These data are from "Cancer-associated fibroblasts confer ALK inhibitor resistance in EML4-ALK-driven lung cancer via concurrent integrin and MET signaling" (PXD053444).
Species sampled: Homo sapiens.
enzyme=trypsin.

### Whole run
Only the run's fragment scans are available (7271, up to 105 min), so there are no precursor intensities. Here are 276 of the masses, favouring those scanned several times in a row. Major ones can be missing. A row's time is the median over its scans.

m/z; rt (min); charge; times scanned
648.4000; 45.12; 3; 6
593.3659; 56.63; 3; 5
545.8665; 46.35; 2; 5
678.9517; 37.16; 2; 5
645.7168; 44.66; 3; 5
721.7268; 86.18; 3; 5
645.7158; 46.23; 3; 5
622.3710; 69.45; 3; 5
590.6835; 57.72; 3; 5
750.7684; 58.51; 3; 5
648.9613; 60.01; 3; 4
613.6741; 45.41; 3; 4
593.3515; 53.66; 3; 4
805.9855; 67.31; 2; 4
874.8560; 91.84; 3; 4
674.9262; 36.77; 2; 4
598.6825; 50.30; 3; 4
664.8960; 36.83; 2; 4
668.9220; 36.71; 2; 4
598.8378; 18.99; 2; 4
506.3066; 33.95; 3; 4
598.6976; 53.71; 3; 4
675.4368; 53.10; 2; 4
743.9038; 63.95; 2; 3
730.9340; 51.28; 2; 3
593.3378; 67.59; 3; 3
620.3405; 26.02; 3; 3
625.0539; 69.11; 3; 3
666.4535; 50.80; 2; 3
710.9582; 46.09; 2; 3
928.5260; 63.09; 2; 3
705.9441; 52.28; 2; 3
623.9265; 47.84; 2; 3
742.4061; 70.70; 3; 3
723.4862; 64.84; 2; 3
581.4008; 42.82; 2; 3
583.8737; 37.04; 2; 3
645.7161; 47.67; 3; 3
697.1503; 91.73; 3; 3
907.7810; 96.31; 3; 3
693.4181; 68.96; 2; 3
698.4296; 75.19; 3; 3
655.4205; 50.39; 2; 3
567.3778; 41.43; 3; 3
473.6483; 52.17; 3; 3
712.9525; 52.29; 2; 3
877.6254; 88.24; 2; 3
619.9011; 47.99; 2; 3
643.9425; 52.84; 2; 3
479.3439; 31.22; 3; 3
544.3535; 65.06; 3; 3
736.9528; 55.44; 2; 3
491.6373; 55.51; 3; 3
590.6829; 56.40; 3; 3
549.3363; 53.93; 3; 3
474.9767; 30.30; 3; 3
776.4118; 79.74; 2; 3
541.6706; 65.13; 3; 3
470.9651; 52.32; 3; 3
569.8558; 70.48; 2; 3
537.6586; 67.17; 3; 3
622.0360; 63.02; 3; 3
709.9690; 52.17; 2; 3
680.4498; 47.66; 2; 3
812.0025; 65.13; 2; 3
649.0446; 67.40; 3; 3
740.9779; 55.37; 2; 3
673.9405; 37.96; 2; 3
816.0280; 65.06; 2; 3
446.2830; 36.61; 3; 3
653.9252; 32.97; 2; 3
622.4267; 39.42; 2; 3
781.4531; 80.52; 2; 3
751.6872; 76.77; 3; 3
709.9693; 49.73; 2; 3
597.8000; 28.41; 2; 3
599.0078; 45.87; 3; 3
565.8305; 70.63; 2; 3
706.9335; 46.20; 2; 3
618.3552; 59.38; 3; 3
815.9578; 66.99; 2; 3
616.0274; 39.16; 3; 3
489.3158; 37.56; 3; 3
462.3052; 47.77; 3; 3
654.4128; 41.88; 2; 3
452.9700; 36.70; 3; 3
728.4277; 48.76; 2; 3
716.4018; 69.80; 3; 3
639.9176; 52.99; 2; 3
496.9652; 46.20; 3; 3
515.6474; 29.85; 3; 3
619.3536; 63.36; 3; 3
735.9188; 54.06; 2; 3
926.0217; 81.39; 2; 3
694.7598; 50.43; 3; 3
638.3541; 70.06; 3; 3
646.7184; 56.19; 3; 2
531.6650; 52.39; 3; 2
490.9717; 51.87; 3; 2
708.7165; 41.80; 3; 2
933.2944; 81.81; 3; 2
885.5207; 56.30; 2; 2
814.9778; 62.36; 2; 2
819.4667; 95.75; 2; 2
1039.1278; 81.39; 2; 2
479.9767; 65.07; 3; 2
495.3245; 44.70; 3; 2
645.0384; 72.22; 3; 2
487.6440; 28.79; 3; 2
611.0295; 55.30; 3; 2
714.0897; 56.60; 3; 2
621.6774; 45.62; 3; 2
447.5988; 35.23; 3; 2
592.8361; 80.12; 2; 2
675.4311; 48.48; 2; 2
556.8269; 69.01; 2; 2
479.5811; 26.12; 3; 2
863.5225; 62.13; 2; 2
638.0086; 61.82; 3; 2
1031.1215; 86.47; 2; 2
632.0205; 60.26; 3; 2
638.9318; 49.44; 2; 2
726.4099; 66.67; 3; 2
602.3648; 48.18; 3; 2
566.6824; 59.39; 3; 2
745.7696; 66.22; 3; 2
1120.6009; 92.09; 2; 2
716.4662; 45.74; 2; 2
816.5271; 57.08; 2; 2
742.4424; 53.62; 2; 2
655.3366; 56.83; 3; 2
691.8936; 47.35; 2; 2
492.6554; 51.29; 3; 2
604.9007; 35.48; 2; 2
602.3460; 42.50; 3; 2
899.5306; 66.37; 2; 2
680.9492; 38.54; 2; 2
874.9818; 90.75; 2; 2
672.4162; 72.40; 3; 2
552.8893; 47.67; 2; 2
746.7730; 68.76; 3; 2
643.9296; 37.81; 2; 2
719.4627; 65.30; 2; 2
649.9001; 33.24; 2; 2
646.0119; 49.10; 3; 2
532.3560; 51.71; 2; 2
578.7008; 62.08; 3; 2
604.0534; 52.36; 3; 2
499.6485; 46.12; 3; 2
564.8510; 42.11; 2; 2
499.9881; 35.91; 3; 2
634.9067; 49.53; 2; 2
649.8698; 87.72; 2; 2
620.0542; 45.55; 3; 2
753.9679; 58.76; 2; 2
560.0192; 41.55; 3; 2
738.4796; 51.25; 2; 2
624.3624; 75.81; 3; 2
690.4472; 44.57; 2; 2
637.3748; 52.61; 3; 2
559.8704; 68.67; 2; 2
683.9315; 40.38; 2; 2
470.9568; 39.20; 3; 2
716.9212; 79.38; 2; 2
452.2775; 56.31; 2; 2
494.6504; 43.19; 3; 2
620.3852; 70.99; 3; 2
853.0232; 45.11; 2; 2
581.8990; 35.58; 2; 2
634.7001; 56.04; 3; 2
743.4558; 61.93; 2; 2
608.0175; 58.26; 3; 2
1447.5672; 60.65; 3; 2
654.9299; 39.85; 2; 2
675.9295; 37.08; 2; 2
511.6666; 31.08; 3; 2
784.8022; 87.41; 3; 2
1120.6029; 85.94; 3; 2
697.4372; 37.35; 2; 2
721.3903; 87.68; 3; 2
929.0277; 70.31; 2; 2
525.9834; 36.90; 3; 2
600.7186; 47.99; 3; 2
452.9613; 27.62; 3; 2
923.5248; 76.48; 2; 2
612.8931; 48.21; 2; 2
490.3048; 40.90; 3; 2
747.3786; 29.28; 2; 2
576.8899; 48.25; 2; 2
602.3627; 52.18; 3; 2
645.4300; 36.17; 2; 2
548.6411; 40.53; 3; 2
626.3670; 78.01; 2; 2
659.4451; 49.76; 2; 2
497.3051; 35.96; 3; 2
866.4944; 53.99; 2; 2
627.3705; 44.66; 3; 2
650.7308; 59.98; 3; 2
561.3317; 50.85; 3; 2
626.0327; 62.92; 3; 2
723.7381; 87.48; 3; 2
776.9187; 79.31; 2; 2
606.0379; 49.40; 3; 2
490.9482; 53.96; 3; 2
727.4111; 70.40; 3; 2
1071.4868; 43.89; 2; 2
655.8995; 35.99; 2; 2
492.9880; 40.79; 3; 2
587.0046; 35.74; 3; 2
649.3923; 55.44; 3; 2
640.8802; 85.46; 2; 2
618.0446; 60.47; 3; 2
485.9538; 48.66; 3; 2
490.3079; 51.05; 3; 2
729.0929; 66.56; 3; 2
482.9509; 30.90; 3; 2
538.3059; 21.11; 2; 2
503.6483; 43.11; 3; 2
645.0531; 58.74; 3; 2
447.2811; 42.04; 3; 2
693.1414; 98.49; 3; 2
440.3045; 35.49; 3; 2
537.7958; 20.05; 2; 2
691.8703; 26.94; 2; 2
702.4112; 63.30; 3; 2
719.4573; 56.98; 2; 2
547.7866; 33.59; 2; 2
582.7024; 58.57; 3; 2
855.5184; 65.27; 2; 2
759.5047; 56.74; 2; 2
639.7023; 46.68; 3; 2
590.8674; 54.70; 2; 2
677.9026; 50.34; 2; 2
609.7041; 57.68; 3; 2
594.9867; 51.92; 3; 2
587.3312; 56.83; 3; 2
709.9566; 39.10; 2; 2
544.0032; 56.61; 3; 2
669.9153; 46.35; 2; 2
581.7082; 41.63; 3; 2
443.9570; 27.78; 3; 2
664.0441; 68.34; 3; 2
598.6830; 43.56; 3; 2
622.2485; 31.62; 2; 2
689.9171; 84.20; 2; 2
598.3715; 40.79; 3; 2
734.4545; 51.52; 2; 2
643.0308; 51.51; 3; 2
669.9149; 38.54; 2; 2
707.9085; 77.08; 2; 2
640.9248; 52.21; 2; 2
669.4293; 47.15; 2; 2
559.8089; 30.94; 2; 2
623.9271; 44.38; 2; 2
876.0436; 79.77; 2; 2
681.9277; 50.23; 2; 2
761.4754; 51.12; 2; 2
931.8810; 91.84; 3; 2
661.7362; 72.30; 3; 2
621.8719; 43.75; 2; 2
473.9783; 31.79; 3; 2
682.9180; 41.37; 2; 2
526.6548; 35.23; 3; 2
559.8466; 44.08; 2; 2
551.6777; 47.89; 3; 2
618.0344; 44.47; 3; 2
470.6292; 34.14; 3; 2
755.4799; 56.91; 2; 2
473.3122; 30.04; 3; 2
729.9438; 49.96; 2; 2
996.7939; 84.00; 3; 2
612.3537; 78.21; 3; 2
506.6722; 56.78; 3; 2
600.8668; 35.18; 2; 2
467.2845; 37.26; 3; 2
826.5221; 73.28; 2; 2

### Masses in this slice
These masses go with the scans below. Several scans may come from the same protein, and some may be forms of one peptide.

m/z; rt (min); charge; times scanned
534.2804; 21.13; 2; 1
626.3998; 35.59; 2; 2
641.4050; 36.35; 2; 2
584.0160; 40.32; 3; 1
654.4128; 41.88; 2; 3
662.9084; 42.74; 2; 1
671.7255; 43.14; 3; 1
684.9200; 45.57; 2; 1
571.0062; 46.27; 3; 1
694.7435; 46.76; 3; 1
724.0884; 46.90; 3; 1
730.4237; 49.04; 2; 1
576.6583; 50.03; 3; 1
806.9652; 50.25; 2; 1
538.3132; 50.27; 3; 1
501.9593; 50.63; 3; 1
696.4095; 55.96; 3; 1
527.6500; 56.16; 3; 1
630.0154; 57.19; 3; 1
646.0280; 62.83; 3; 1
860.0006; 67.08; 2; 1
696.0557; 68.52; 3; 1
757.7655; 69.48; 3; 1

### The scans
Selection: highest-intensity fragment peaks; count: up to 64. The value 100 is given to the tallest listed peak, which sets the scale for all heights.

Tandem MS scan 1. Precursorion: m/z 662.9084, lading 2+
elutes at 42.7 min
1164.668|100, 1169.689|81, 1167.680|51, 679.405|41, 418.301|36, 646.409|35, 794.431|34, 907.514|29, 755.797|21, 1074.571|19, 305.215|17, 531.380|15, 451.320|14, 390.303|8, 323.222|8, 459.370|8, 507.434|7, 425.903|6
Peaks accounted for: 679.405 y4 | 418.301 b1 | 646.409 b3 | 794.431 y5 | 907.514 y6 | 305.215 tag ion | 531.380 b2 | 451.320 y1 | 390.303 a1
Match: (+304.21)-ILDGGNK(+304.21) - 50% or (+304.21)-LLDGGNK(+304.21) - 50%
Source protein: Agrin (AGRN, O00468) (or a close relative)

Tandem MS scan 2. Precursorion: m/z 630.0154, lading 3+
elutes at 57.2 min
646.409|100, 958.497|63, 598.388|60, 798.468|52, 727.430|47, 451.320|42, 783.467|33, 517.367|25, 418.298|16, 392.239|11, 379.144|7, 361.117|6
Peaks accounted for: 646.409 b3 | 958.497 y5 | 598.388 y2 | 798.468 y4 | 727.430 y3 | 451.320 y1 | 783.467 b4 | 517.367 b2 | 418.298 b1 | 392.239 b4++ | 379.144 FC(+57.02)A internal | 361.117 C(+57.02)AE internal
Match: (+304.21)-LVEHFC(+57.02)AEFK(+304.21) - 99%
Source protein: Heat shock protein 105 kDa (HSPH1, Q92598)

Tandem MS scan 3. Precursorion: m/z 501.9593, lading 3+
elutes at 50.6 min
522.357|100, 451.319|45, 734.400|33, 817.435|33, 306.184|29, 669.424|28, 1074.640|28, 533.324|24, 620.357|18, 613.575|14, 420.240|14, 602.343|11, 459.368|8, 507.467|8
Peaks accounted for: 522.357 y2 | 451.319 y1 | 734.400 b4 | 817.435 b5-H2O | 669.424 y3 | 533.324 b2 | 620.357 b3 | 420.240 b1 | 602.343 b3-H2O
Match: (+304.21)-DLSNTFAK(+304.21) - 99%
Source protein: Syntaxin-5 (STX5, Q13190)

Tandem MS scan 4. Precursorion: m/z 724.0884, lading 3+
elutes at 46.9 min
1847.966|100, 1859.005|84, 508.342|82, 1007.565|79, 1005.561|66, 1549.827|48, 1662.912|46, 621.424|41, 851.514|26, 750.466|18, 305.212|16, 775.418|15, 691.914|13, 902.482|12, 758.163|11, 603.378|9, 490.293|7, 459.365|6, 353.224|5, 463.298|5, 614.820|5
Peaks accounted for: 508.342 y2 | 1549.827 b11 | 1662.912 b12 | 621.424 y3 | 851.514 y5 | 750.466 y4 | 305.212 tag ion | 775.418 b11++ | 902.482 b5-NH3 | 603.378 b3 | 490.293 b2
Match: (+304.21)-GQIC(+57.02)RVTTVTEIGK(+304.21) - 90%
Source protein: Coatomer subunit alpha (COPA, P53621)

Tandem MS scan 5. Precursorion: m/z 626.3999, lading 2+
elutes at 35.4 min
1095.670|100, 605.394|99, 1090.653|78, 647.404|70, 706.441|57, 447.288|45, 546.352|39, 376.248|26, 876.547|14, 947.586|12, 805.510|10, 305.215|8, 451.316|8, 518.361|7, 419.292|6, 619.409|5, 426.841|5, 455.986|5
Peaks accounted for: 605.394 y3 | 647.404 b4 | 706.441 y4 | 447.288 b2 | 546.352 b3 | 376.248 b1 | 876.547 y6 | 805.510 y5 | 305.215 tag ion | 451.316 y1 | 518.361 a3 | 419.292 a2 | 619.409 a4
Match: (+304.21)-AAVTPGK(+304.21) - 99%
Source protein: Nucleolin (NCL, P19338)

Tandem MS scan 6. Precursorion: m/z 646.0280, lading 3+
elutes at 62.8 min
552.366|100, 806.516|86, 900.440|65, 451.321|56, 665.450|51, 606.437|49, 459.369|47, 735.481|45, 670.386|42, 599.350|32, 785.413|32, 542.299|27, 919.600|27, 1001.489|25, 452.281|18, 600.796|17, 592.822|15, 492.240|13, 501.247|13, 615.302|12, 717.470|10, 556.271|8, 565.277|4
Peaks accounted for: 552.366 y2 | 900.440 b5 | 451.321 y1 | 665.450 y3 | 670.386 b3 | 599.350 b2 | 785.413 b4 | 1001.489 b6 | 452.281 b1
Match: (+304.21)-FFADDTQAALTK(+304.21) - 99%
Source protein: E3 UFM1-protein ligase 1 (UFL1, O94874)

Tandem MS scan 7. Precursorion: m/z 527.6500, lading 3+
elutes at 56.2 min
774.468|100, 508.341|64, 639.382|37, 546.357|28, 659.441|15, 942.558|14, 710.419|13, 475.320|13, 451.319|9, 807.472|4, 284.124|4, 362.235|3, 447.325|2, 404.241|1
Peaks accounted for: 774.468 b5 | 508.341 y2 | 639.382 y3 | 546.357 b3 | 659.441 b4 | 942.558 b7 | 710.419 y4 | 475.320 b2 | 451.319 y1 | 807.472 y5 | 284.124 DPA internal | 362.235 b1 | 447.325 a2 | 404.241 y5++
Match: (+304.21)-GIALDPAMGK(+304.21) - 99%
Source protein: Prolow-density lipoprotein receptor-related protein 1 (LRP1, Q07954)

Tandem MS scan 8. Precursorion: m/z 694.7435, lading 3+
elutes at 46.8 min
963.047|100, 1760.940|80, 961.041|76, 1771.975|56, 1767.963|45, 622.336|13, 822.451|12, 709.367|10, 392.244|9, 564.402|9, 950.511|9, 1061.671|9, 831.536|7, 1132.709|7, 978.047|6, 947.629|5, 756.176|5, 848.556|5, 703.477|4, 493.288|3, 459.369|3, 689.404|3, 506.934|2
Peaks accounted for: 622.336 b3 | 822.451 b5 | 709.367 b4 | 392.244 b1 | 564.402 y2 | 950.511 b6 | 1061.671 y6 | 831.536 y4-NH3 | 1132.709 y7 | 947.629 y5 | 848.556 y4 | 703.477 y3-NH3 | 493.288 b2
Match: (+304.21)-STESLQANVQRLK(+304.21) - 99%
Source protein: Large ribosomal subunit protein eL13 (RPL13, P26373)

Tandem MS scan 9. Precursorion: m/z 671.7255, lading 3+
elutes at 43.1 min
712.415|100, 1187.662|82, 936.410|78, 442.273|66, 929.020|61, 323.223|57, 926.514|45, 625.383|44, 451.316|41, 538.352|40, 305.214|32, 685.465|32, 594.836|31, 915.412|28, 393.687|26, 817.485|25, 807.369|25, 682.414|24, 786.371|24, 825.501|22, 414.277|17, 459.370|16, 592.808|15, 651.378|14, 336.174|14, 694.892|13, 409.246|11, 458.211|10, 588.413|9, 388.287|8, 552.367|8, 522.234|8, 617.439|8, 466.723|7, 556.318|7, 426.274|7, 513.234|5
Peaks accounted for: 712.415 y4 | 625.383 y3 | 451.316 y1 | 538.352 y2 | 305.214 tag ion | 594.836 b8++ | 817.485 b4 | 825.501 y5 | 651.378 b9++ | 694.892 b10++ | 409.246 b4++
Match: (+304.21)-RLQDVSGQLSSSK(+304.21) - 99%
Source protein: Bromodomain-containing protein 3 (BRD3, Q15059)

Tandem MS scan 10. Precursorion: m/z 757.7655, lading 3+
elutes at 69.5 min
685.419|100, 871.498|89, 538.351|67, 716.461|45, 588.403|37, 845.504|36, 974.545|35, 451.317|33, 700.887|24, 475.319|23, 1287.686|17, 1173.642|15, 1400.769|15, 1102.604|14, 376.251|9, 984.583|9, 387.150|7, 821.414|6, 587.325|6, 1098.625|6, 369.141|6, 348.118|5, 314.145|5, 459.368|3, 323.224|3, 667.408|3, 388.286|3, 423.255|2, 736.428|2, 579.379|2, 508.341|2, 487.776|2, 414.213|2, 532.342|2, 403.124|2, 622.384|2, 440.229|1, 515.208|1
Peaks accounted for: 685.419 y3 | 871.498 y4 | 538.351 y2 | 716.461 b4 | 588.403 b3 | 845.504 b5 | 974.545 b6 | 451.317 y1 | 475.319 b2 | 1287.686 b9 | 1173.642 b8 | 1400.769 b10 | 1102.604 b7 | 376.251 b1 | 984.583 y5 | 387.150 QEE internal | 1098.625 y6 | 369.141 QEE-H2O internal | 314.145 QAN internal | 667.408 y3-H2O | 414.213 NLW internal | 515.208 QEEQ internal
Match: (+304.21)-AVLQEEQANLWFSK(+304.21) - 90%
Source protein: pre-rRNA 2'-O-ribose RNA methyltransferase FTSJ3 (FTSJ3, Q8IY81)

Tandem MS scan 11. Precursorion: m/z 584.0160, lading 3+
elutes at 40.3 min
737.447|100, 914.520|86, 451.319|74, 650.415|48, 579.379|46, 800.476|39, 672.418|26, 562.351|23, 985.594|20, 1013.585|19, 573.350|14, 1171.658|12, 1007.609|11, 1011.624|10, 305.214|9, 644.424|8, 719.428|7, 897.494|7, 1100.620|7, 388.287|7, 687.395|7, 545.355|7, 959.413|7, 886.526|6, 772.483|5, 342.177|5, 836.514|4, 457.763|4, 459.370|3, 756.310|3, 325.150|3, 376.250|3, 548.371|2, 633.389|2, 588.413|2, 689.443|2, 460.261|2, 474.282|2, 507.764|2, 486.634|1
Peaks accounted for: 737.447 y4 | 914.520 b8 | 451.319 y1 | 650.415 y3 | 579.379 y2 | 800.476 b7 | 672.418 b6 | 562.351 y2-NH3 | 985.594 a9 | 1013.585 b9 | 573.350 b5 | 1171.658 b11 | 305.214 tag ion | 644.424 a6 | 897.494 b8-NH3 | 1100.620 b10 | 545.355 a5 | 886.526 a8 | 772.483 a7 | 342.177 VQN internal | 836.514 y5 | 457.763 b8++ | 633.389 y3-NH3 | 474.282 b4
Match: IGRFVVQNVSAQK(+304.21) - 99%
Source protein: Heat shock protein 105 kDa (HSPH1, Q92598)

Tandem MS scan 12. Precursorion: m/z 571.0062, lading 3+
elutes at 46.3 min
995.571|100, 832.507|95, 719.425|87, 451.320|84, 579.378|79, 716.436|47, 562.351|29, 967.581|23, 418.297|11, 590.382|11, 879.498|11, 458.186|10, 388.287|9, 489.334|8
Peaks accounted for: 995.571 b6 | 832.507 b5 | 719.425 b4 | 451.320 y1 | 579.378 y2 | 716.436 y3 | 562.351 y2-NH3 | 967.581 a6 | 418.297 b1 | 590.382 b3 | 879.498 y4 | 489.334 b2
Match: (+304.21)-LATELYHQK(+304.21) - 99%
Source protein: Glutamine--fructose-6-phosphate aminotransferase [isomerizing] 1 (GFPT1, Q06210)

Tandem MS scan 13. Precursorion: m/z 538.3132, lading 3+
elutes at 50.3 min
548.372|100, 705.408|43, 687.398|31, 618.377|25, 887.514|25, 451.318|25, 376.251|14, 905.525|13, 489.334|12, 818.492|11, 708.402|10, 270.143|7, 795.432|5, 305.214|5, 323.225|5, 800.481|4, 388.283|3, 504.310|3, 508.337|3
Peaks accounted for: 548.372 y2 | 705.408 b4 | 687.398 b4-H2O | 618.377 b3 | 887.514 b6-H2O | 451.318 y1 | 376.251 b1 | 905.525 b6 | 489.334 b2 | 818.492 b5 | 708.402 y3 | 795.432 y4 | 305.214 tag ion | 800.481 b5-H2O
Match: (+304.21)-ALESLSC(+57.02)PK(+304.21) - 99%
Source protein: GDH/6PGL endoplasmic bifunctional protein (H6PD, O95479)

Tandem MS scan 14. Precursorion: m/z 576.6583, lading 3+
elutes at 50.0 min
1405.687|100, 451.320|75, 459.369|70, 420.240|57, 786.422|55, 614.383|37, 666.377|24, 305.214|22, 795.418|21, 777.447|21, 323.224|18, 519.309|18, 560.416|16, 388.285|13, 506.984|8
Peaks accounted for: 451.320 y1 | 420.240 b1 | 614.383 y2 | 666.377 b3 | 305.214 tag ion | 795.418 b4 | 777.447 y3 | 519.309 b2
Match: (+304.21)-DVFERYYK(+304.21) - 99%
Source protein: Cullin-3 (CUL3, Q13618)

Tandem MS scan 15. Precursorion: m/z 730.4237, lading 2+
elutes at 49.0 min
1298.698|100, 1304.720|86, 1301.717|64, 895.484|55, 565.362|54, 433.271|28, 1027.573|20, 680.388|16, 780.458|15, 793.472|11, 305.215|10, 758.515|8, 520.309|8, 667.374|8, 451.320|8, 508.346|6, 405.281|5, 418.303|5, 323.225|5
Peaks accounted for: 895.484 b5 | 565.362 y3 | 433.271 b1 | 1027.573 y7 | 680.388 y4 | 780.458 b4 | 793.472 y5 | 305.215 tag ion | 520.309 b2 | 667.374 b3 | 451.320 y1 | 508.346 y2 | 405.281 a1
Match: (+304.21)-QSFLDGGK(+304.21) - 99%
Source protein: Torsin-1A-interacting protein 2 (TOR1AIP2, Q8NFQ8)

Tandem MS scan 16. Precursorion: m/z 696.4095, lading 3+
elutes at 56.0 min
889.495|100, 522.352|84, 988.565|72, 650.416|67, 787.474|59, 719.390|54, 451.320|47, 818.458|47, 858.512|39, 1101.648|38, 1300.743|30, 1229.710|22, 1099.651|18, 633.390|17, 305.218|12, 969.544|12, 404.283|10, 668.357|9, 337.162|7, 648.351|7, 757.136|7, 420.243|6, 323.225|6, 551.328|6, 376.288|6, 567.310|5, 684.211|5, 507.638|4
Peaks accounted for: 889.495 b6 | 522.352 y2 | 988.565 b7 | 650.416 y3 | 787.474 y4 | 719.390 b4 | 451.320 y1 | 818.458 b5 | 858.512 y5 | 1101.648 b8 | 1300.743 b10 | 1229.710 b9 | 1099.651 y7 | 633.390 y3-NH3 | 969.544 y6-NH3 | 404.283 b1 | 337.162 QAH internal | 648.351 b3 | 376.288 a1
Match: (+304.21)-VDEAVAVLQAHQAK(+304.21) - 99%
Source protein: Polyadenylate-binding protein 1 (PABPC1, P11940) (or a close relative)

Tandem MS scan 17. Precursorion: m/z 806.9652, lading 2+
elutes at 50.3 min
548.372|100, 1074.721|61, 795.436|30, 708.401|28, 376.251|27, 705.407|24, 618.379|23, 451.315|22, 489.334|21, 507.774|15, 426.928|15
Same neutral mass as scan 13, at another charge and at about the same time. Recurring here: scan 13's b1, b2, b3, b4, y1, y2, y3 and y4.
Peaks accounted for: 548.372 y2 | 795.436 y4 | 708.401 y3 | 376.251 b1 | 705.407 b4 | 618.379 b3 | 451.315 y1 | 489.334 b2
Match: (+304.21)-ALESLSC(+57.02)PK(+304.21) - 99%
Source protein: GDH/6PGL endoplasmic bifunctional protein (H6PD, O95479)

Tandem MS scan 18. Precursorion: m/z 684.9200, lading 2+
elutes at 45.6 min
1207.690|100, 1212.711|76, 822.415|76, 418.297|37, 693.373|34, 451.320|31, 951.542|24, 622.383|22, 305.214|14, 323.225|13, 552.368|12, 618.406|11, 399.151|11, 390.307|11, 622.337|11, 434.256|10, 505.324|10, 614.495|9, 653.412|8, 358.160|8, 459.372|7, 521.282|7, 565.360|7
Peaks accounted for: 418.297 b1 | 451.320 y1 | 951.542 y6 | 622.383 y3 | 305.214 tag ion | 618.406 b3 | 390.307 a1 | 505.324 b2 | 565.360 y2
Match: (+304.21)-ISIEGNK(+304.21) - 90%
Source protein: Protein IWS1 homolog (IWS1, Q96ST2)

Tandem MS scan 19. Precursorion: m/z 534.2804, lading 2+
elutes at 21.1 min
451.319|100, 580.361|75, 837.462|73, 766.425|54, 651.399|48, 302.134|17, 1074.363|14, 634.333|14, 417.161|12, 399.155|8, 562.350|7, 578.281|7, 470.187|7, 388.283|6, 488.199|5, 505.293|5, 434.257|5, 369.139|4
Peaks accounted for: 451.319 y1 | 580.361 y2 | 837.462 y5 | 766.425 y4 | 651.399 y3 | 302.134 b3 | 417.161 b4 | 562.350 y2-H2O | 470.187 b5-H2O | 488.199 b5
Match: TEADAEK(+304.21) - 99%
Source protein: Nucleolin (NCL, P19338)

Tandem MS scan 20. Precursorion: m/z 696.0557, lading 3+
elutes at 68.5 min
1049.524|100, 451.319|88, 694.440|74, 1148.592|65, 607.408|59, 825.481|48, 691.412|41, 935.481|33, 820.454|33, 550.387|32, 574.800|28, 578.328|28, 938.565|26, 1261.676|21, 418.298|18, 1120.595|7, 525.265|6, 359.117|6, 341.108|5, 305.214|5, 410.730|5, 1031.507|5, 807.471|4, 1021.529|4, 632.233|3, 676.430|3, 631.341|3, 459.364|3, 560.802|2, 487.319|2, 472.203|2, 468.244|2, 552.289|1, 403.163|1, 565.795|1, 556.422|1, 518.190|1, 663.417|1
Peaks accounted for: 1049.524 b6 | 451.319 y1 | 694.440 y4 | 1148.592 b7 | 607.408 y3 | 825.481 y5 | 691.412 b3 | 935.481 b5 | 820.454 b4 | 550.387 y2 | 578.328 b2 | 938.565 y6 | 1261.676 b8 | 418.298 b1 | 1120.595 a7 | 359.117 EDN internal | 341.108 EDN-H2O internal | 305.214 tag ion | 1031.507 b6-H2O | 807.471 y5-H2O | 1021.529 a6 | 676.430 y4-H2O | 472.203 LEDN internal | 403.163 C(+57.02)LE internal | 518.190 C(+57.02)LED internal | 663.417 a3
Match: (+304.21)-IC(+57.02)LEDNVLMSGVK(+304.21) - 99%
Source protein: Protein FAM3C (FAM3C, Q92520)

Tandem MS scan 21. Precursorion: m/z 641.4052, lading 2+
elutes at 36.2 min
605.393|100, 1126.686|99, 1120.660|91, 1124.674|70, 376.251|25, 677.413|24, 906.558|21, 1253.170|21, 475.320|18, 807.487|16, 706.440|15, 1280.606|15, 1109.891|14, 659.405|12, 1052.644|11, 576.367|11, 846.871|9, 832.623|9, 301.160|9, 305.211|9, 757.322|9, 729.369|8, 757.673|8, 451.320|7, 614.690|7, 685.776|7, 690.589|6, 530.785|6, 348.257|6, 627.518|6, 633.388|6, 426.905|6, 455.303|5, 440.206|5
Peaks accounted for: 605.393 y3 | 376.251 b1 | 677.413 b4 | 906.558 y6 | 475.320 b2 | 807.487 y5 | 706.440 y4 | 659.405 b4-H2O | 576.367 b3 | 451.320 y1 | 348.257 a1
Match: (+304.21)-AVTTPGK(+304.21) - 99%
Source protein: Nucleolin (NCL, P19338)

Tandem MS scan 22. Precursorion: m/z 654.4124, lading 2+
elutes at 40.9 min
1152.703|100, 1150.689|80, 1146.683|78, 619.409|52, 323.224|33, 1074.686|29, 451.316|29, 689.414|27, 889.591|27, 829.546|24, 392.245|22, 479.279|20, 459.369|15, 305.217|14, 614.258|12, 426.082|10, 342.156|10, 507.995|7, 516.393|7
Peaks accounted for: 619.409 y3 | 451.316 y1 | 689.414 b4 | 829.546 y5 | 392.245 b1 | 479.279 b2
Match: (+304.21)-SSPLPAK(+304.21) - 90%
Source protein: 7SK snRNA methylphosphate capping enzyme (MEPCE, Q7L2J0)

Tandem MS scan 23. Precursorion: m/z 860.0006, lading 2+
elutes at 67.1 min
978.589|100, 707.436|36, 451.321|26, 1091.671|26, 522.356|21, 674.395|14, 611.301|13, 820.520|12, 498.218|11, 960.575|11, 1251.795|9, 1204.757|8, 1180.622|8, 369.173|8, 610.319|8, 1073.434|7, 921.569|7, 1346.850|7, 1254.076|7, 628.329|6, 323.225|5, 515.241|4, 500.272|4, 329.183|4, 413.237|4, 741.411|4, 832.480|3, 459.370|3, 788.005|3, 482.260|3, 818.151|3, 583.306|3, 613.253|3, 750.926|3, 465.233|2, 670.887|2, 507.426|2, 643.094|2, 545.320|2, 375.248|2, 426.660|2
Peaks accounted for: 978.589 y7 | 707.436 y4 | 451.321 y1 | 1091.671 y8 | 522.356 y2 | 611.301 b6-NH3 | 820.520 y5 | 498.218 b5-NH3 | 960.575 y7-H2O | 1204.757 y9 | 1180.622 b12-NH3 | 369.173 b4-NH3 | 610.319 b6-H2O | 921.569 y6 | 628.329 b6 | 515.241 b5 | 329.183 b3 | 413.237 LGEL internal | 741.411 b7
Match: QSLGELIGTLNAAK(+304.21) - 99%
Source protein: Triosephosphate isomerase (TPI1, P60174)

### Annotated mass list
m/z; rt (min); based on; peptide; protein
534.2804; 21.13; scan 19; TEADAEK(+304.21); NCL
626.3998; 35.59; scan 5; (+304.21)-AAVTPGK(+304.21); NCL
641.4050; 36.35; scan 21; (+304.21)-AVTTPGK(+304.21); NCL
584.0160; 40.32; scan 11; IGRFVVQNVSAQK(+304.21); HSPH1
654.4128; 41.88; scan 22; (+304.21)-SSPLPAK(+304.21); MEPCE
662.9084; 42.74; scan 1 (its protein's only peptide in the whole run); (+304.21)-ILDGGNK(+304.21) (I or L uncertain); AGRN (or a close relative) (rests on one peptide)
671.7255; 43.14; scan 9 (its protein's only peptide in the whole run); (+304.21)-RLQDVSGQLSSSK(+304.21); BRD3 (rests on one peptide)
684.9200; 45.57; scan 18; (+304.21)-ISIEGNK(+304.21); IWS1
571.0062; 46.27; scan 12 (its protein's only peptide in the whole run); (+304.21)-LATELYHQK(+304.21); GFPT1 (rests on one peptide)
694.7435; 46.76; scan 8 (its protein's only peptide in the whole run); (+304.21)-STESLQANVQRLK(+304.21); RPL13 (rests on one peptide)
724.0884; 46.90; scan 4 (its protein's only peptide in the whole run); (+304.21)-GQIC(+57.02)RVTTVTEIGK(+304.21); COPA (rests on one peptide)
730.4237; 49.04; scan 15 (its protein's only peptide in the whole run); (+304.21)-QSFLDGGK(+304.21); TOR1AIP2 (rests on one peptide)
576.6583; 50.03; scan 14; (+304.21)-DVFERYYK(+304.21); CUL3
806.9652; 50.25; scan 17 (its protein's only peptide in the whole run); (+304.21)-ALESLSC(+57.02)PK(+304.21); H6PD (rests on one peptide)
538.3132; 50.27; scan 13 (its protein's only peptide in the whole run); (+304.21)-ALESLSC(+57.02)PK(+304.21); H6PD (rests on one peptide)
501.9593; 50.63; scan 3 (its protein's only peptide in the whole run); (+304.21)-DLSNTFAK(+304.21); STX5 (rests on one peptide)
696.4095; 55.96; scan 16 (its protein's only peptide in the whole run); (+304.21)-VDEAVAVLQAHQAK(+304.21); PABPC1 (or a close relative) (rests on one peptide)
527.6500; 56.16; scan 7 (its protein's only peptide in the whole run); (+304.21)-GIALDPAMGK(+304.21); LRP1 (rests on one peptide)
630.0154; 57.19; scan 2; (+304.21)-LVEHFC(+57.02)AEFK(+304.21); HSPH1
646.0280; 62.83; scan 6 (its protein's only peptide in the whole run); (+304.21)-FFADDTQAALTK(+304.21); UFL1 (rests on one peptide)
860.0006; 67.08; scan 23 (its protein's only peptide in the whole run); QSLGELIGTLNAAK(+304.21); TPI1 (rests on one peptide)
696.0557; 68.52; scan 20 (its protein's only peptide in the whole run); (+304.21)-IC(+57.02)LEDNVLMSGVK(+304.21); FAM3C (rests on one peptide)
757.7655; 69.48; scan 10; (+304.21)-AVLQEEQANLWFSK(+304.21); FTSJ3

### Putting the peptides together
- Scans 2 and 11: 2 peptides of Heat shock protein 105 kDa (HSPH1, Q92598). These scans cover residues 240-249 and 459-471 of its 858 residues.
- Scans 5, 19 and 21: 3 peptides of Nucleolin (NCL, P19338). These scans cover residues 81-87, 103-109 and 438-444 of its 710 residues.